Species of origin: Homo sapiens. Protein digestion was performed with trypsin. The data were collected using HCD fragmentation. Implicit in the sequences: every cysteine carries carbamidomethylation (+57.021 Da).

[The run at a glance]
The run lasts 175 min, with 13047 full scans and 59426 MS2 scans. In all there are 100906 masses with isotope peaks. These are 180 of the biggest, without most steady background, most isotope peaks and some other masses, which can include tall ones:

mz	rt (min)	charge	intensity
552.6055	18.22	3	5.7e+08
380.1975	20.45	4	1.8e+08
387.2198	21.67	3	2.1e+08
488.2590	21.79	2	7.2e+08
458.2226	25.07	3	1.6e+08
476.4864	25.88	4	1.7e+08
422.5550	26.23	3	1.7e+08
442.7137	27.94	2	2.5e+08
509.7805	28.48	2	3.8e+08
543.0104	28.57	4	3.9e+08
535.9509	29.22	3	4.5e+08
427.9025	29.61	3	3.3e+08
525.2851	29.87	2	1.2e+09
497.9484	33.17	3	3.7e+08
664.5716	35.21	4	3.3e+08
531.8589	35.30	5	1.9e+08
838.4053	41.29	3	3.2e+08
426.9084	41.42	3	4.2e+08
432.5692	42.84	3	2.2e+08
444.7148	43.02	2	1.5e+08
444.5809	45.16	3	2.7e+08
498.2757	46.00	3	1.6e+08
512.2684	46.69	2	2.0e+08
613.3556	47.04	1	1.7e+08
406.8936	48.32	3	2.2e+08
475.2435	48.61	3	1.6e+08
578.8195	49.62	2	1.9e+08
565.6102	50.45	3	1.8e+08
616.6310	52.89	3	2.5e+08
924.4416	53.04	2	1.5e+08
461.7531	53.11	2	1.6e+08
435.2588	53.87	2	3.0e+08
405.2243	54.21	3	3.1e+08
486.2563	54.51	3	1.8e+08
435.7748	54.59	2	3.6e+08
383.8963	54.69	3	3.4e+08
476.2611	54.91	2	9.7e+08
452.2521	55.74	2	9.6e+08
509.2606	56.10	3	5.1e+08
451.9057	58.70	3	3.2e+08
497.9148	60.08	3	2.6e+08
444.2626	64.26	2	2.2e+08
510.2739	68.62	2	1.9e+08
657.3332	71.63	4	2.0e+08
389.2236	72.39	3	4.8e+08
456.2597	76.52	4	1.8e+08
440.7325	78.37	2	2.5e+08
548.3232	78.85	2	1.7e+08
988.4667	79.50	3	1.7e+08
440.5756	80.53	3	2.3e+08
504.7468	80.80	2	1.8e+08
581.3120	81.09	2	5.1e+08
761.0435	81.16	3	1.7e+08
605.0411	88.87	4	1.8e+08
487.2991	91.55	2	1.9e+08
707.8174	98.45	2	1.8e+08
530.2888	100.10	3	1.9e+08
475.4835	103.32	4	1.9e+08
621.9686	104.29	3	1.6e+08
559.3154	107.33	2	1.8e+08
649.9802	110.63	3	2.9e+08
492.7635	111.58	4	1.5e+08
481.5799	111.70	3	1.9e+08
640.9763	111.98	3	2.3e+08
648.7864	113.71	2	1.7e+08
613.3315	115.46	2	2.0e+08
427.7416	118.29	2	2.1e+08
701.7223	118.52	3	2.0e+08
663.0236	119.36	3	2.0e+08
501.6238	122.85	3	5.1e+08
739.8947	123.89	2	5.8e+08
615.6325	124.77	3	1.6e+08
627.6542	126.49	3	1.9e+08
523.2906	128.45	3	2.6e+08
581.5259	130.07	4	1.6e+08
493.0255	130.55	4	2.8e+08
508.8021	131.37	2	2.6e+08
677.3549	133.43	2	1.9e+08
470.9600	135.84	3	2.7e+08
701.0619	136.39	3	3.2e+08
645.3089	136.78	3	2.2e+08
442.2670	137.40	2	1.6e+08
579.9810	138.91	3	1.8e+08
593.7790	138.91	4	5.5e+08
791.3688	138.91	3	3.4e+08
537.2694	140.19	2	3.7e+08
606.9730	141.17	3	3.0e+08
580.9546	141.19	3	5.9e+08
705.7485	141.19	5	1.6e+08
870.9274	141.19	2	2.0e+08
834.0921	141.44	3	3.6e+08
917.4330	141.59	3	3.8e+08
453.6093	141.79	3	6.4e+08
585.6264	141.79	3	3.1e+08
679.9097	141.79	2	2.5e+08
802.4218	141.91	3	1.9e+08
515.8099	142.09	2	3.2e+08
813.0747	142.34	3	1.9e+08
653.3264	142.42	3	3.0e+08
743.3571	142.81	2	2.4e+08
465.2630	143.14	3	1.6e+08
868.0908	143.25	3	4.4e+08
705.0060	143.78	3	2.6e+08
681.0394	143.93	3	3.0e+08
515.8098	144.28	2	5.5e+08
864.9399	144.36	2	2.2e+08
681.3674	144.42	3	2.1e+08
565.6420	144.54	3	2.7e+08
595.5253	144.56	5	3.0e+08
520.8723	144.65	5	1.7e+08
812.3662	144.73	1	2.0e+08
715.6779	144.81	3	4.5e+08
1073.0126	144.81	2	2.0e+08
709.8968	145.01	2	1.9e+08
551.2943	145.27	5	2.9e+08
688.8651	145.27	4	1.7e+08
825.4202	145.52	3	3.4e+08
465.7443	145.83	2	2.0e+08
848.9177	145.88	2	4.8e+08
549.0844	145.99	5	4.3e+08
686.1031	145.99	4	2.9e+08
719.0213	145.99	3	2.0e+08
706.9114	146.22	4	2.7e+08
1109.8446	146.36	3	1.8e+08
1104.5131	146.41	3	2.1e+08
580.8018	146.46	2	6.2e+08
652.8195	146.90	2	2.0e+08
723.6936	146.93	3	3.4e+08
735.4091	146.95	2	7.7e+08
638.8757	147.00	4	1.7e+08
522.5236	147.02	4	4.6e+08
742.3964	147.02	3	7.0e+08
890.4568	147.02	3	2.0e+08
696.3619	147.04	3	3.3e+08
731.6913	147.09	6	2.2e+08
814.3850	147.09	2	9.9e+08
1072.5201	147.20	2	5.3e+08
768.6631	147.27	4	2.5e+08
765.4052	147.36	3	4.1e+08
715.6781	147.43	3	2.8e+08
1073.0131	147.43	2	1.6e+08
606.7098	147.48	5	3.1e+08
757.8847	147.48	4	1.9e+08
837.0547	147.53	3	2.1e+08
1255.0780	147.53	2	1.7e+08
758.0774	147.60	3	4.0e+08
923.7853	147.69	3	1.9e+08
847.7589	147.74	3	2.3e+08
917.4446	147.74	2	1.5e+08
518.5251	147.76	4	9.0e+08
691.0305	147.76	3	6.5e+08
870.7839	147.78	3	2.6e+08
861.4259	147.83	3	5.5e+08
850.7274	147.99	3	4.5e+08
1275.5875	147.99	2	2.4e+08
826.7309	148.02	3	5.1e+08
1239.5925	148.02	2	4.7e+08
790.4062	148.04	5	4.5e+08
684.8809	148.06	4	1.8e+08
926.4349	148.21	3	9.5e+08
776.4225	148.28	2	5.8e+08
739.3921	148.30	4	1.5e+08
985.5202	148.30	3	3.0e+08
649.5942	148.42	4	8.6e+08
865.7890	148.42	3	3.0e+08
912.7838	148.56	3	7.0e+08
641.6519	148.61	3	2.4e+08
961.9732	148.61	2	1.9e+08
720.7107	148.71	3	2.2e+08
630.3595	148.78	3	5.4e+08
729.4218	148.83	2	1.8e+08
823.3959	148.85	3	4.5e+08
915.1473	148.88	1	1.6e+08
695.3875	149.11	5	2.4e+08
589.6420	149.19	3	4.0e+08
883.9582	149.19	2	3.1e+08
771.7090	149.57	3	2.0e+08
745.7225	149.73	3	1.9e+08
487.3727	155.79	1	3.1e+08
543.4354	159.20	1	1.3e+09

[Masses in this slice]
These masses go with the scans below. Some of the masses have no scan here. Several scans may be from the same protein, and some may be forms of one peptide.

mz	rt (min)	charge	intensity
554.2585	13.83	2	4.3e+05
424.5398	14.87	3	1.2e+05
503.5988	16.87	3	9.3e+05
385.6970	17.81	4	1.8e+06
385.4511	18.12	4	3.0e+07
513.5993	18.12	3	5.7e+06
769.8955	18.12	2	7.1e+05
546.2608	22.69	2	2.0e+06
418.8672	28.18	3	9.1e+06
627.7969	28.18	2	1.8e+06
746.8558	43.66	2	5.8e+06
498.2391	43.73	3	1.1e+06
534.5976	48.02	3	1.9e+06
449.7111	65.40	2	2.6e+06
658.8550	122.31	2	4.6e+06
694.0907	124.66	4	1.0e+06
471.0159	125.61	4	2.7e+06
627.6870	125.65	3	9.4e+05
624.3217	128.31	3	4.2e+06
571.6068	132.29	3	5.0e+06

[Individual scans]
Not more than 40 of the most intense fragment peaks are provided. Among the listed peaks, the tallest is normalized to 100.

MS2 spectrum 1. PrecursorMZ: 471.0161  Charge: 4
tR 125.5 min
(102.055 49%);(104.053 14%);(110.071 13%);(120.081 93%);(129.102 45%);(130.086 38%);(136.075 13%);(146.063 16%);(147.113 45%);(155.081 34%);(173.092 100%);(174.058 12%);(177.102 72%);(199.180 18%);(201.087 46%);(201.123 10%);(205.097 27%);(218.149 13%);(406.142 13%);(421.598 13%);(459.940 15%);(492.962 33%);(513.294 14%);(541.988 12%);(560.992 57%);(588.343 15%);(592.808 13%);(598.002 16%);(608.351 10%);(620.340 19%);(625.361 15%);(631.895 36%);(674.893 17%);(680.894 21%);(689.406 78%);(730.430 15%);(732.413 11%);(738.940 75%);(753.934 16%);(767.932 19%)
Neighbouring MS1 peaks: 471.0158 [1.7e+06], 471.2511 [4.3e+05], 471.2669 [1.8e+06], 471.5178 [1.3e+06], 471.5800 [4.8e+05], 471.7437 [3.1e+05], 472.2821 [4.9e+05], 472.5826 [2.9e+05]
Ions assigned:
y1 +K: 147.113
y2 +A: 218.149
y11²⁺: 631.895
y11³⁺: 421.598
y12²⁺ +D: 689.406
y12³⁺: 459.940
y13²⁺ +V: 738.940
y13³⁺: 492.962
y14³⁺ +F: 541.988
y15³⁺ +G: 560.992
b2 +AE: 201.087
y1-H2O: 129.102
y1-NH3: 130.086
y2-NH3: 201.123
y12-NH3²⁺: 680.894
y13-NH3²⁺: 730.430
a2: 173.092
GF-CO internal: 177.102
GF internal: 205.097
imm. E: 102.055
imm. H: 110.071
imm. F: 120.081
Top hit: AEGFVDALHRVRQIAAK (very likely, 90%)

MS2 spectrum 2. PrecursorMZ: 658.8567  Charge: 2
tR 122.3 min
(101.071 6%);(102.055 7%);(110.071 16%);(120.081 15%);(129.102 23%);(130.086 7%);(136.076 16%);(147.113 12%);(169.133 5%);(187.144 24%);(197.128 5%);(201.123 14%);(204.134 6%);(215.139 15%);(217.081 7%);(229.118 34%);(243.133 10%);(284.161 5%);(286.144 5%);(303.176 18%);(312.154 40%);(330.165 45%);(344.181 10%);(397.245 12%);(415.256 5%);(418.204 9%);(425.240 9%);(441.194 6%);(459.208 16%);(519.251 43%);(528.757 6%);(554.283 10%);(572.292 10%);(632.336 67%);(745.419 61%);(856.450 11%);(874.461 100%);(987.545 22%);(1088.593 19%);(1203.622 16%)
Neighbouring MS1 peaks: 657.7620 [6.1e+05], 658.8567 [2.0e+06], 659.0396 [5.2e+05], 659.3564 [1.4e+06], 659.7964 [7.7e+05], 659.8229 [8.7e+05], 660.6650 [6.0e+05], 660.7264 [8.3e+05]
Ions assigned:
y2 +RQ: 303.176
y3 +D: 418.204
y4 +T: 519.251
y5 +I: 632.336
y6 +I: 745.419
y7 +E: 874.461
y8 +I: 987.545
y9 +T: 1088.593
y10 +D: 1203.622
b2 +ID: 229.118
b3 +T: 330.165
b5 +IE: 572.292
y7-H2O: 856.450
b3-H2O: 312.154
b4-H2O: 425.240
b5-H2O: 554.283
a2: 201.123
TI-CO internal: 187.144
TI-H2O internal: 197.128
TI internal: 215.139
DT internal: 217.081
IE internal: 243.133
TIE internal: 344.181
DTIE internal: 459.208
imm. Q: 101.071
imm. E: 102.055
Top hit: IDTIEIITDRQ (near certain, 99%)

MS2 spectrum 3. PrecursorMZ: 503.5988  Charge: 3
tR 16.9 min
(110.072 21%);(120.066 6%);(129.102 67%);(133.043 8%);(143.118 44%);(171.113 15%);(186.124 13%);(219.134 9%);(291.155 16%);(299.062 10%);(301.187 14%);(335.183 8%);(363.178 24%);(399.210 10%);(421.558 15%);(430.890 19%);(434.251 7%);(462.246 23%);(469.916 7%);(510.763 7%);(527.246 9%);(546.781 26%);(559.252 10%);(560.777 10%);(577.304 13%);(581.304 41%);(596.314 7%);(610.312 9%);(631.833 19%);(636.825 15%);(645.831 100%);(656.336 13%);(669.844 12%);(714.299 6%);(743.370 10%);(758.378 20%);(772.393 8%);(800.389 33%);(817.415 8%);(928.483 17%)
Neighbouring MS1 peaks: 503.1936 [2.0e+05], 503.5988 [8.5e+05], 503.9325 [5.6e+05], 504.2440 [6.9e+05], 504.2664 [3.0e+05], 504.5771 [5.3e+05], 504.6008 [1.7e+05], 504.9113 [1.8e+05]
Ions assigned:
y1 +T: 120.066
y2 +V: 219.134
y6: 581.304
y6²⁺: 291.155
y13²⁺: 669.844
b2 +AV: 171.113
b6: 656.336
b7 +S: 743.370
b8 +G: 800.389
b9 +K: 928.483
b12²⁺ +PGA: 577.304
b13²⁺ +H: 645.831
b13-H2O²⁺: 636.825
a2: 143.118
a8: 772.393
GK internal: 186.124
PGAH internal: 363.178
PGAHV internal: 462.246
imm. H: 110.072
Top hit: AVAREESGKPGAHVT (near certain, 99%)

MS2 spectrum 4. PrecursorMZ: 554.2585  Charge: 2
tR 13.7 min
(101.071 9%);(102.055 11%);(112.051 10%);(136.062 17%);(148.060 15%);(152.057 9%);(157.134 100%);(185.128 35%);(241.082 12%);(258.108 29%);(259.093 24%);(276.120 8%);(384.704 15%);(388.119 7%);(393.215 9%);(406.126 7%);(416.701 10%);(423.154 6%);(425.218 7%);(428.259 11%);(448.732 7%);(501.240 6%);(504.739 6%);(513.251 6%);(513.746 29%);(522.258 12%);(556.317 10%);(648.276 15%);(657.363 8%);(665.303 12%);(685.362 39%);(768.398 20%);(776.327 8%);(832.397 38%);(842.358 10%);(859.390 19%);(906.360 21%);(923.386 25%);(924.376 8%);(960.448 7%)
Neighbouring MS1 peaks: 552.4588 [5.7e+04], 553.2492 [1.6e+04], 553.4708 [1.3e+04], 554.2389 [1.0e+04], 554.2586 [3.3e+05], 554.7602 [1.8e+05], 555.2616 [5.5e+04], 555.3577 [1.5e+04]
Ions assigned:
y1 +E: 148.060
y2 +Q: 276.120
y3 +M(ox): 423.154
y7: 923.386
b2 +AL: 185.128
b4 +SR: 428.259
b5 +Q: 556.317
b6 +E: 685.362
b7 +M(ox): 832.397
b7²⁺: 416.701
b8 +Q: 960.448
y2-H2O: 258.108
y2-NH3: 259.093
y3-NH3: 406.126
y7-CH4SO: 859.390
y7-NH3: 906.360
b7-CH4SO: 768.398
a2: 157.134
a6: 657.363
parent-CH4SO²⁺: 522.258
SRQE internal: 501.240
imm. Q: 101.071
imm. E: 102.055
Top hit: ALSRQEM(ox)QE (near certain, 99%)

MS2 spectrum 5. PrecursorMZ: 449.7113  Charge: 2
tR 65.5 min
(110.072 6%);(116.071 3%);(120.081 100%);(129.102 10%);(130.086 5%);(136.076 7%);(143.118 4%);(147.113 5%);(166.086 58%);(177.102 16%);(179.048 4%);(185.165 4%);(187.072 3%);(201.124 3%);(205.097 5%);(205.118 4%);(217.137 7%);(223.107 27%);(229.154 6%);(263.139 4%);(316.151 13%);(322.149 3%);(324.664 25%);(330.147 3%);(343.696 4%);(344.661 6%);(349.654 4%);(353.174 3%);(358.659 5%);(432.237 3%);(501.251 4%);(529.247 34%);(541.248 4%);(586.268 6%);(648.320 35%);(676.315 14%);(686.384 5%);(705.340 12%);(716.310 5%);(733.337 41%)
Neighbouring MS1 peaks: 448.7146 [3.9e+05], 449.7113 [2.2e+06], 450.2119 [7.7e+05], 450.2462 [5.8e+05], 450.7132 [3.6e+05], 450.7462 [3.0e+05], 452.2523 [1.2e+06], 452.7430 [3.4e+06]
Ions assigned:
y1 +F: 166.086
y2 +G: 223.107
b6: 529.247
b7 +F: 676.315
b8 +G: 733.337
y2-H2O: 205.097
b7-NH3²⁺: 330.147
b8-NH3: 716.310
b8-NH3²⁺: 358.659
a6: 501.251
a7: 648.320
a8: 705.340
imm. F: 120.081
Top hit: SGRGGNFGF (near certain, 98%)

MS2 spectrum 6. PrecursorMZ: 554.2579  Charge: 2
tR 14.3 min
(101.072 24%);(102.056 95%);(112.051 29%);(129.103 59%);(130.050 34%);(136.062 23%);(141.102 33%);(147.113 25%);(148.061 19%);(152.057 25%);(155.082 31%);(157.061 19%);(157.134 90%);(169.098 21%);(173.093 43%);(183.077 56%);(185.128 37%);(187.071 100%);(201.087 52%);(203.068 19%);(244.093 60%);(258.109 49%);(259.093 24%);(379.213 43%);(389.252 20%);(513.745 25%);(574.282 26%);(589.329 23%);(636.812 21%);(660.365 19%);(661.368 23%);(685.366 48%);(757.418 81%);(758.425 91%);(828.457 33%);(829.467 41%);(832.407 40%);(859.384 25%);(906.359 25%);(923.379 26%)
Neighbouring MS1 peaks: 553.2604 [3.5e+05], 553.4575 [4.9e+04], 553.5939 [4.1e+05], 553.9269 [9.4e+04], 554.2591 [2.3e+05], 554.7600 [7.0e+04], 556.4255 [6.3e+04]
Same precursor as scan 4. The peaks in common include scan 4's b2, b6, b7, y1 and y7.
Ions assigned:
y1 +E: 148.061
y7: 923.379
b2 +AL: 185.128
b6: 685.366
b7 +M(ox): 832.407
y1-H2O: 130.050
y2-H2O: 258.109
y2-NH3: 259.093
y7-NH3: 906.359
a2: 157.134
imm. Q: 101.072
imm. E: 102.056
Top hit: ALSRQEM(ox)QE (near certain, 99%)

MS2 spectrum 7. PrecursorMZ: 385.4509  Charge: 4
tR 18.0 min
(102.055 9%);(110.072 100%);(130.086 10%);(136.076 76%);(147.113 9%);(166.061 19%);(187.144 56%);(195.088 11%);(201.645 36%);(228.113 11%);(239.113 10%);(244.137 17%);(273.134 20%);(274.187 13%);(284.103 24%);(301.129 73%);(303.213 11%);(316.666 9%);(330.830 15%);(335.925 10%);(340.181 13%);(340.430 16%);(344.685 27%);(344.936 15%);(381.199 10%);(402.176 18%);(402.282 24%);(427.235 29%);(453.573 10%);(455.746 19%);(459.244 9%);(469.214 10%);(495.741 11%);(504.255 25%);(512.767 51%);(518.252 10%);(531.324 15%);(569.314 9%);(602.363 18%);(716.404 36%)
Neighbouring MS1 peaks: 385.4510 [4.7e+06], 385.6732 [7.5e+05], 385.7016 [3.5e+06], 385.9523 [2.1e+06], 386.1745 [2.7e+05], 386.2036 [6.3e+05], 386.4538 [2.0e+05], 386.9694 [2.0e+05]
Ions assigned:
y1 +K: 147.113
y2 +R: 303.213
y3 +V: 402.282
y3²⁺: 201.645
y4 +E: 531.324
y5 +A: 602.363
y6 +N: 716.404
y7²⁺ +H: 427.235
y8²⁺ +G: 455.746
y9²⁺ +N: 512.767
y10²⁺ +I: 569.314
y12³⁺ +HT: 459.244
y12⁴⁺: 344.685
b2 +YH: 301.129
b3 +T: 402.176
b8²⁺: 469.214
y1-NH3: 130.086
y9-NH3²⁺: 504.255
a2: 273.134
GH internal: 195.088
HT internal: 239.113
imm. E: 102.055
imm. H: 110.072
imm. Y: 136.076
y12⁴⁺+i: 344.936
Top hit: YHTINGHNAEVRK (near certain, 99%)

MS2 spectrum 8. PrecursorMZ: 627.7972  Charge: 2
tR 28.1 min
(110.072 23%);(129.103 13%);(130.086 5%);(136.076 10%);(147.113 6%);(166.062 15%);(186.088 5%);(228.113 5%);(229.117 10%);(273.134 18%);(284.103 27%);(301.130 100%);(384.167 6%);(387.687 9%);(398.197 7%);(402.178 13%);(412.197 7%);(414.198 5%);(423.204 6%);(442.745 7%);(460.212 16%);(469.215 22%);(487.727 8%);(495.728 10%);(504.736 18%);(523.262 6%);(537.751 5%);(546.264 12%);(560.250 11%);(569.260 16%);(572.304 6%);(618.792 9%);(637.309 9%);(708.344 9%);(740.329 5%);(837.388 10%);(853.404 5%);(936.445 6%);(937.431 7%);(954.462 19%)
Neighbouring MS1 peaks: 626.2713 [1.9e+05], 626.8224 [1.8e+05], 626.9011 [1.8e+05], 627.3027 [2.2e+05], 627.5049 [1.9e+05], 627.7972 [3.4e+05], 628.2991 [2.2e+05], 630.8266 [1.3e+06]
Against scan 7, the neutral mass is about 284.19 Da lighter. Recurring here: that scan's b2, b3 and b8²⁺.
Ions assigned:
y5: 569.260
y7 +NG: 740.329
y8 +I: 853.404
y9 +T: 954.462
y10²⁺ +H: 546.264
b2 +YH: 301.130
b3 +T: 402.178
b7²⁺: 412.197
b8 +N: 937.431
b8²⁺: 469.215
b9²⁺ +A: 504.736
y2-H2O: 229.117
y4-H2O: 414.198
y9-H2O: 936.445
y10-NH3²⁺: 537.751
b3-H2O: 384.167
b8-H2O²⁺: 460.212
b9-H2O²⁺: 495.728
b10-H2O²⁺: 560.250
a2: 273.134
parent-H2O²⁺: 618.792
NA internal: 186.088
imm. H: 110.072
imm. Y: 136.076
Top hit: YHTINGHNAEV (near certain, 99%)

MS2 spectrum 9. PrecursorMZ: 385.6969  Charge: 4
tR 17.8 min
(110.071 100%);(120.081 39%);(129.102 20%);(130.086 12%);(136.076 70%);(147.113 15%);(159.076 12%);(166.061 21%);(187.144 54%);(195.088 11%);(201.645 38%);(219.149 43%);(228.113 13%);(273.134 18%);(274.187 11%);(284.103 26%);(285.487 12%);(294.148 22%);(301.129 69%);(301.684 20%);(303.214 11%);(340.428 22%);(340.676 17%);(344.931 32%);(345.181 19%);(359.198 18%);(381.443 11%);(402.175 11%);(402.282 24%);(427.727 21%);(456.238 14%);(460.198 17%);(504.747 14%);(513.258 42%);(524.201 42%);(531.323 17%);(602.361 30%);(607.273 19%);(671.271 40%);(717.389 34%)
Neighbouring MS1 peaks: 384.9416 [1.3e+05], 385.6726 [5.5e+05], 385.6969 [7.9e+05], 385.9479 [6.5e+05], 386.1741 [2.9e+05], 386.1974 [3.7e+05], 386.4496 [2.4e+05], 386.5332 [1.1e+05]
Compared with scan 7, the neutral mass is about 0.98 Da heavier. Recurring here: that scan's b2, b3, y1, y2, y3, y3²⁺, y4 and y5. Shifted by that mass, divided by the ion's charge: scan 7's y6 to 717.389, y7²⁺ to 427.727, y8²⁺ to 456.238, y9²⁺ to 513.258, y12⁴⁺ to 344.931.
Ions assigned:
y1 +K: 147.113
y2 +R: 303.214
y3 +V: 402.282
y3²⁺: 201.645
y4 +E: 531.323
y5 +A: 602.361
y5²⁺: 301.684
y6 +N(deam): 717.389
y6²⁺: 359.198
y7²⁺ +H: 427.727
y7³⁺: 285.487
y8²⁺ +G: 456.238
y9²⁺ +N: 513.258
y12⁴⁺ +HTI: 344.931
b2 +YH: 301.129
b3 +T: 402.175
y1-H2O: 129.102
y1-NH3: 130.086
y9-NH3²⁺: 504.747
a2: 273.134
parent-NH3⁴⁺: 381.443
GH internal: 195.088
imm. H: 110.071
imm. Y: 136.076
y12⁴⁺+i: 345.181
Top hit: YHTINGHN(deam)AEVRK (near certain, 99%)

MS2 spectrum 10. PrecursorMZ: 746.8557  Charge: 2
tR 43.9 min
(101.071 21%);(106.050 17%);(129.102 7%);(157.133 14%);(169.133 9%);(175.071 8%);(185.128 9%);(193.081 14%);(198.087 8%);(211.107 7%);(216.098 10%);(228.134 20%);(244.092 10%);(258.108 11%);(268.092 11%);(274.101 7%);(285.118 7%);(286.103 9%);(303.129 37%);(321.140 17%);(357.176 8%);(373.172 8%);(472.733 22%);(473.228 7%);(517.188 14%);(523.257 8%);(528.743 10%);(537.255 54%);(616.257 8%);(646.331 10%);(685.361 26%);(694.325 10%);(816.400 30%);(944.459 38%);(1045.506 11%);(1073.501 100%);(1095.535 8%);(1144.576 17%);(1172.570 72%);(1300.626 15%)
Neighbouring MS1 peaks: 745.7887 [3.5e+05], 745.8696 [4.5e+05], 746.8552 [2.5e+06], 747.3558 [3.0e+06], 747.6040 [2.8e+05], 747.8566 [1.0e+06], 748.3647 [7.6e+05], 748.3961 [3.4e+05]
Ions assigned:
y1 +S: 106.050
y2 +S: 193.081
y3 +Q: 321.140
b2 +AL: 185.128
b6: 685.361
b7 +M: 816.400
b8 +Q: 944.459
b8²⁺: 472.733
b9 +E: 1073.501
b9²⁺: 537.255
b10 +V: 1172.570
b11 +Q: 1300.626
y2-H2O: 175.071
y3-H2O: 303.129
b9-NH3²⁺: 528.743
a2: 157.133
a9: 1045.506
a10: 1144.576
QS-H2O internal: 198.087
QS internal: 216.098
VQ internal: 228.134
QE internal: 258.108
QEV internal: 357.176
imm. Q: 101.071
Top hit: ALSRQEMQEVQSS (near certain, 99%)

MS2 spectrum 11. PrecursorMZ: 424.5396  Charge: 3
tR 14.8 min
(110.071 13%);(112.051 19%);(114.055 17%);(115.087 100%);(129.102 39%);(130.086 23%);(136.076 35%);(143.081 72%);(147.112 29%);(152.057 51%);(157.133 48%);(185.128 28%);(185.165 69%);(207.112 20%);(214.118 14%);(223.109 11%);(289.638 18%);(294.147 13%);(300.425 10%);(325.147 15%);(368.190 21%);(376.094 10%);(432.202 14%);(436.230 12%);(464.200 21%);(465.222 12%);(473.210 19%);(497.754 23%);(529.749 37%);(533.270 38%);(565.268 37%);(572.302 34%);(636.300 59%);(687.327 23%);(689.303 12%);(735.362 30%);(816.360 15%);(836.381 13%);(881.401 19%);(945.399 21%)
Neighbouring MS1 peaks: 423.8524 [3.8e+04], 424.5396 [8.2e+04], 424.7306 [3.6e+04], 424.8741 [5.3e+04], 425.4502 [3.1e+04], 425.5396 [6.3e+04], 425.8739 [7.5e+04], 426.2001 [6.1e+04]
Ions assigned:
y1 +K: 147.112
y2 +M(ox): 294.147
y4 +AA: 436.230
y6 +HN: 687.327
y7 +E: 816.360
y8 +E: 945.399
y8²⁺: 473.210
y9²⁺ +L: 529.749
y10²⁺ +A: 565.268
b2 +AA: 143.081
b3 +A: 214.118
b8: 836.381
y1-H2O: 129.102
y1-NH3: 130.086
y8-H2O²⁺: 464.200
y9-CH4SO²⁺: 497.754
y10-CH4SO²⁺: 533.270
a2: 115.087
AL-CO internal: 157.133
AL internal: 185.128
imm. H: 110.071
Top hit: AAALEEHNAAM(ox)K (near certain, 99%)

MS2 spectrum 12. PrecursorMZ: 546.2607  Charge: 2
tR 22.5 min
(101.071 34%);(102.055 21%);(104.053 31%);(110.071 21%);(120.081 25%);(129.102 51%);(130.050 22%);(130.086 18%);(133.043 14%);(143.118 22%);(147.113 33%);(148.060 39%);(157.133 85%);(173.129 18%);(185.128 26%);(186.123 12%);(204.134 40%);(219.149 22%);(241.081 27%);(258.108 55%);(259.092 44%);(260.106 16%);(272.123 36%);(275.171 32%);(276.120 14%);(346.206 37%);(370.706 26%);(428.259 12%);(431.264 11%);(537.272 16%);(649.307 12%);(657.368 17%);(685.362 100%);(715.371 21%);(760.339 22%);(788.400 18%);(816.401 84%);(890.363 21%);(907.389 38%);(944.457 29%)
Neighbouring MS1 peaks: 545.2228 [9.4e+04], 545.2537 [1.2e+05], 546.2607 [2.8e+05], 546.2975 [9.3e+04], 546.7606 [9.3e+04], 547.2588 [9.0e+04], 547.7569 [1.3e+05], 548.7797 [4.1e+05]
Relative to scan 6, this peptide measures about 15.99 Da lighter. Shared peaks include scan 6's b2, b6 and y1. Moved by the same mass: scan 6's b7 to 816.401, y7 to 907.389.
Ions assigned:
y1 +E: 148.060
y2 +Q: 276.120
y7: 907.389
b2 +AL: 185.128
b4 +SR: 428.259
b6 +QE: 685.362
b7 +M: 816.401
b8 +Q: 944.457
y1-H2O: 130.050
y2-H2O: 258.108
y2-NH3: 259.092
y7-NH3: 890.363
a2: 157.133
a6: 657.368
a7: 788.400
MQ internal: 260.106
imm. Q: 101.071
imm. E: 102.055
imm. M: 104.053
Top hit: ALSRQEMQE (near certain, 99%)

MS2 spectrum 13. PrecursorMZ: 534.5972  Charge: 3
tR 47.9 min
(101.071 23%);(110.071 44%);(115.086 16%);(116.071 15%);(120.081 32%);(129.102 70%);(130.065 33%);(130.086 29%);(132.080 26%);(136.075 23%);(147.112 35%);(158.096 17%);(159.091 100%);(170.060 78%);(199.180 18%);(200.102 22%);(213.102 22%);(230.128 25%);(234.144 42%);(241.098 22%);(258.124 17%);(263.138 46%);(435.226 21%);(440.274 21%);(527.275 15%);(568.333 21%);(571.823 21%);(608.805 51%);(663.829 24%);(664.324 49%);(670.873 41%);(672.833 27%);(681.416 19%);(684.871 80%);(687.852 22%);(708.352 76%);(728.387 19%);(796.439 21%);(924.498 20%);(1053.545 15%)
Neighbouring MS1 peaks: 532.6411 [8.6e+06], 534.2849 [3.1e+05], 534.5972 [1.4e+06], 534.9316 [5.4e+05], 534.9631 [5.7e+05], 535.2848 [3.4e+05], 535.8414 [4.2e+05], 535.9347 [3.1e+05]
Ions assigned:
y1 +K: 147.112
y3 +HR: 440.274
y4 +Q: 568.333
y5 +L: 681.416
y6 +D: 796.439
y7 +Q: 924.498
y8 +E: 1053.545
y8²⁺: 527.275
y9²⁺ +Y: 608.805
y10²⁺ +Q: 672.833
y11²⁺ +A: 708.352
b2 +WA: 258.124
y1-H2O: 129.102
y1-NH3: 130.086
y10-H2O²⁺: 663.829
y10-NH3²⁺: 664.324
a2: 230.128
AQ internal: 200.102
imm. Q: 101.071
imm. H: 110.071
imm. Y: 136.075
imm. W: 159.091
Top hit: WAQYEQDLQHRK (near certain, 99%)

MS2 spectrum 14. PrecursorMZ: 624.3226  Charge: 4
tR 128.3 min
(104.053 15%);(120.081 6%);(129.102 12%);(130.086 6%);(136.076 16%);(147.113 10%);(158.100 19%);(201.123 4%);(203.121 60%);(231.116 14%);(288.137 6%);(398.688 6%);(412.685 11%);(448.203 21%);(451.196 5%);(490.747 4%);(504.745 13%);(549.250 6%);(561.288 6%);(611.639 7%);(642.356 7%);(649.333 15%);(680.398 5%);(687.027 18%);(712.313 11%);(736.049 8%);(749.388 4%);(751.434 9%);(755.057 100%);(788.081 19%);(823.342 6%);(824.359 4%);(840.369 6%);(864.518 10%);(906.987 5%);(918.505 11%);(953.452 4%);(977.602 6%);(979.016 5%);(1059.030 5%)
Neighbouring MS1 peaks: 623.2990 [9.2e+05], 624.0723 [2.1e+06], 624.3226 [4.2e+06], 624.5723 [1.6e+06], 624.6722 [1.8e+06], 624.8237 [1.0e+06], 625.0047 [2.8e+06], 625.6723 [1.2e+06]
Ions assigned:
y1 +K: 147.113
y4 +SGC: 451.196
y17³⁺: 611.639
y18³⁺ +I: 649.333
y19³⁺ +I: 687.027
y20³⁺ +F: 736.049
y21³⁺ +G: 755.057
y22³⁺ +V: 788.081
b2 +MV: 231.116
b3 +G: 288.137
y1-H2O: 129.102
y1-NH3: 130.086
a2: 203.121
IS internal: 201.123
imm. M: 104.053
imm. F: 120.081
Top hit: MVGFIIGRGGEQISRIQAESGCK via the M+1 peak (very likely, 90%)

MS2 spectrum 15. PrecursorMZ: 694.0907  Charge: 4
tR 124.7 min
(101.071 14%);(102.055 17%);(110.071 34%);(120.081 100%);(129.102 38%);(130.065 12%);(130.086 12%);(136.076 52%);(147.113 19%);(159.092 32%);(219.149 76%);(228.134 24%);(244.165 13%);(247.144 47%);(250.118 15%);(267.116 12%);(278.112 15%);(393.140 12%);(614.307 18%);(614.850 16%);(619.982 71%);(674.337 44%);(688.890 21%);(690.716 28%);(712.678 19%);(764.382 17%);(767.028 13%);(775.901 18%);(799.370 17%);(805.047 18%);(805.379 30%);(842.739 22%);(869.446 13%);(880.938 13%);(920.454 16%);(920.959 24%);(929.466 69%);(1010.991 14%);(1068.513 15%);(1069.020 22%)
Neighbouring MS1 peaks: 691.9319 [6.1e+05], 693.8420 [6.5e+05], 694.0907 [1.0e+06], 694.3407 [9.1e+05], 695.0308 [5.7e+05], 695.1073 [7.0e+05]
Ions assigned:
y10²⁺: 614.850
y15²⁺: 880.938
y16²⁺ +P: 929.466
y16³⁺: 619.982
y17²⁺ +Y: 1010.991
y17³⁺: 674.337
y18²⁺ +D: 1068.513
y18³⁺: 712.678
y19³⁺ +Y: 767.028
y20³⁺ +N: 805.047
y21³⁺ +I: 842.739
b2 +FV: 247.144
y16-H2O²⁺: 920.454
y16-NH3²⁺: 920.959
a2: 219.149
IN internal: 228.134
NY-CO internal: 250.118
NY internal: 278.112
NYD internal: 393.140
imm. E: 102.055
imm. H: 110.071
imm. F: 120.081
imm. Y: 136.076
y20³⁺+i: 805.379
y18²⁺+i: 1069.020
Top hit: FVINYDYPNSSEDYVHRIGRTAR via the M+1 peak (very likely, 85%) or FVIN(deam)YDYPNSSEDYVHRIGRTAR (long shot, 5%)
A deamidated peptide is hard to tell from a heavier isotope of the unmodified one.

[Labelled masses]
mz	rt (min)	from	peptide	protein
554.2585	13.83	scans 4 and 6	ALSRQEM(ox)QE	HNRNPA2B1
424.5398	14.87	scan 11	AAALEEHNAAM(ox)K	TSC1
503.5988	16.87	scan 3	AVAREESGKPGAHVT	HNRNPA2B1
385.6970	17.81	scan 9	YHTINGHN(deam)AEVRK	HNRNPA2B1
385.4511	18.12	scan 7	YHTINGHNAEVRK	HNRNPA2B1
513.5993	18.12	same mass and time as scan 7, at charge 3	YHTINGHNAEVRK	HNRNPA2B1
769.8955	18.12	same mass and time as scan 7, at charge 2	YHTINGHNAEVRK	HNRNPA2B1
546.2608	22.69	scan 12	ALSRQEMQE	HNRNPA2B1
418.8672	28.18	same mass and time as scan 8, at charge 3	YHTINGHNAEV	HNRNPA2B1
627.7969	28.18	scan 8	YHTINGHNAEV	HNRNPA2B1
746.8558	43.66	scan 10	ALSRQEMQEVQSS	HNRNPA2B1
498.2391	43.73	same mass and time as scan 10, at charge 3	ALSRQEMQEVQSS	HNRNPA2B1
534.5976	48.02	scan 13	WAQYEQDLQHRK	PPP1R16B
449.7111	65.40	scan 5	SGRGGNFGF	HNRNPA2B1
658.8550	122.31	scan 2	IDTIEIITDRQ	HNRNPA2B1
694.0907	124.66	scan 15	FVINYDYPNSSEDYVHRIGRTAR via the M+1 peak	DDX17
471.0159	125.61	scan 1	AEGFVDALHRVRQIAAK	FUBP3
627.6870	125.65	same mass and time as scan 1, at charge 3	AEGFVDALHRVRQIAAK	FUBP3
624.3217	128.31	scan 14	MVGFIIGRGGEQISRIQAESGCK via the M+1 peak	FUBP3
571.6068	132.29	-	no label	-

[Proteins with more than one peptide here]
- Scans 1 and 14: 2 peptides of Far upstream element-binding protein 3 (FUBP3, Q96I24). These scans cover residues 16-32 and 88-110 of its 572 residues.
- Scans 2, 3, 4, 5, 6, 7, 8, 9, 10 and 12: 7 peptides of Heterogeneous nuclear ribonucleoproteins A2/B1 (HNRNPA2B1, P22626). These scans cover residues 96-110, 138-148, 174-199 and 201-209 of its 353 residues.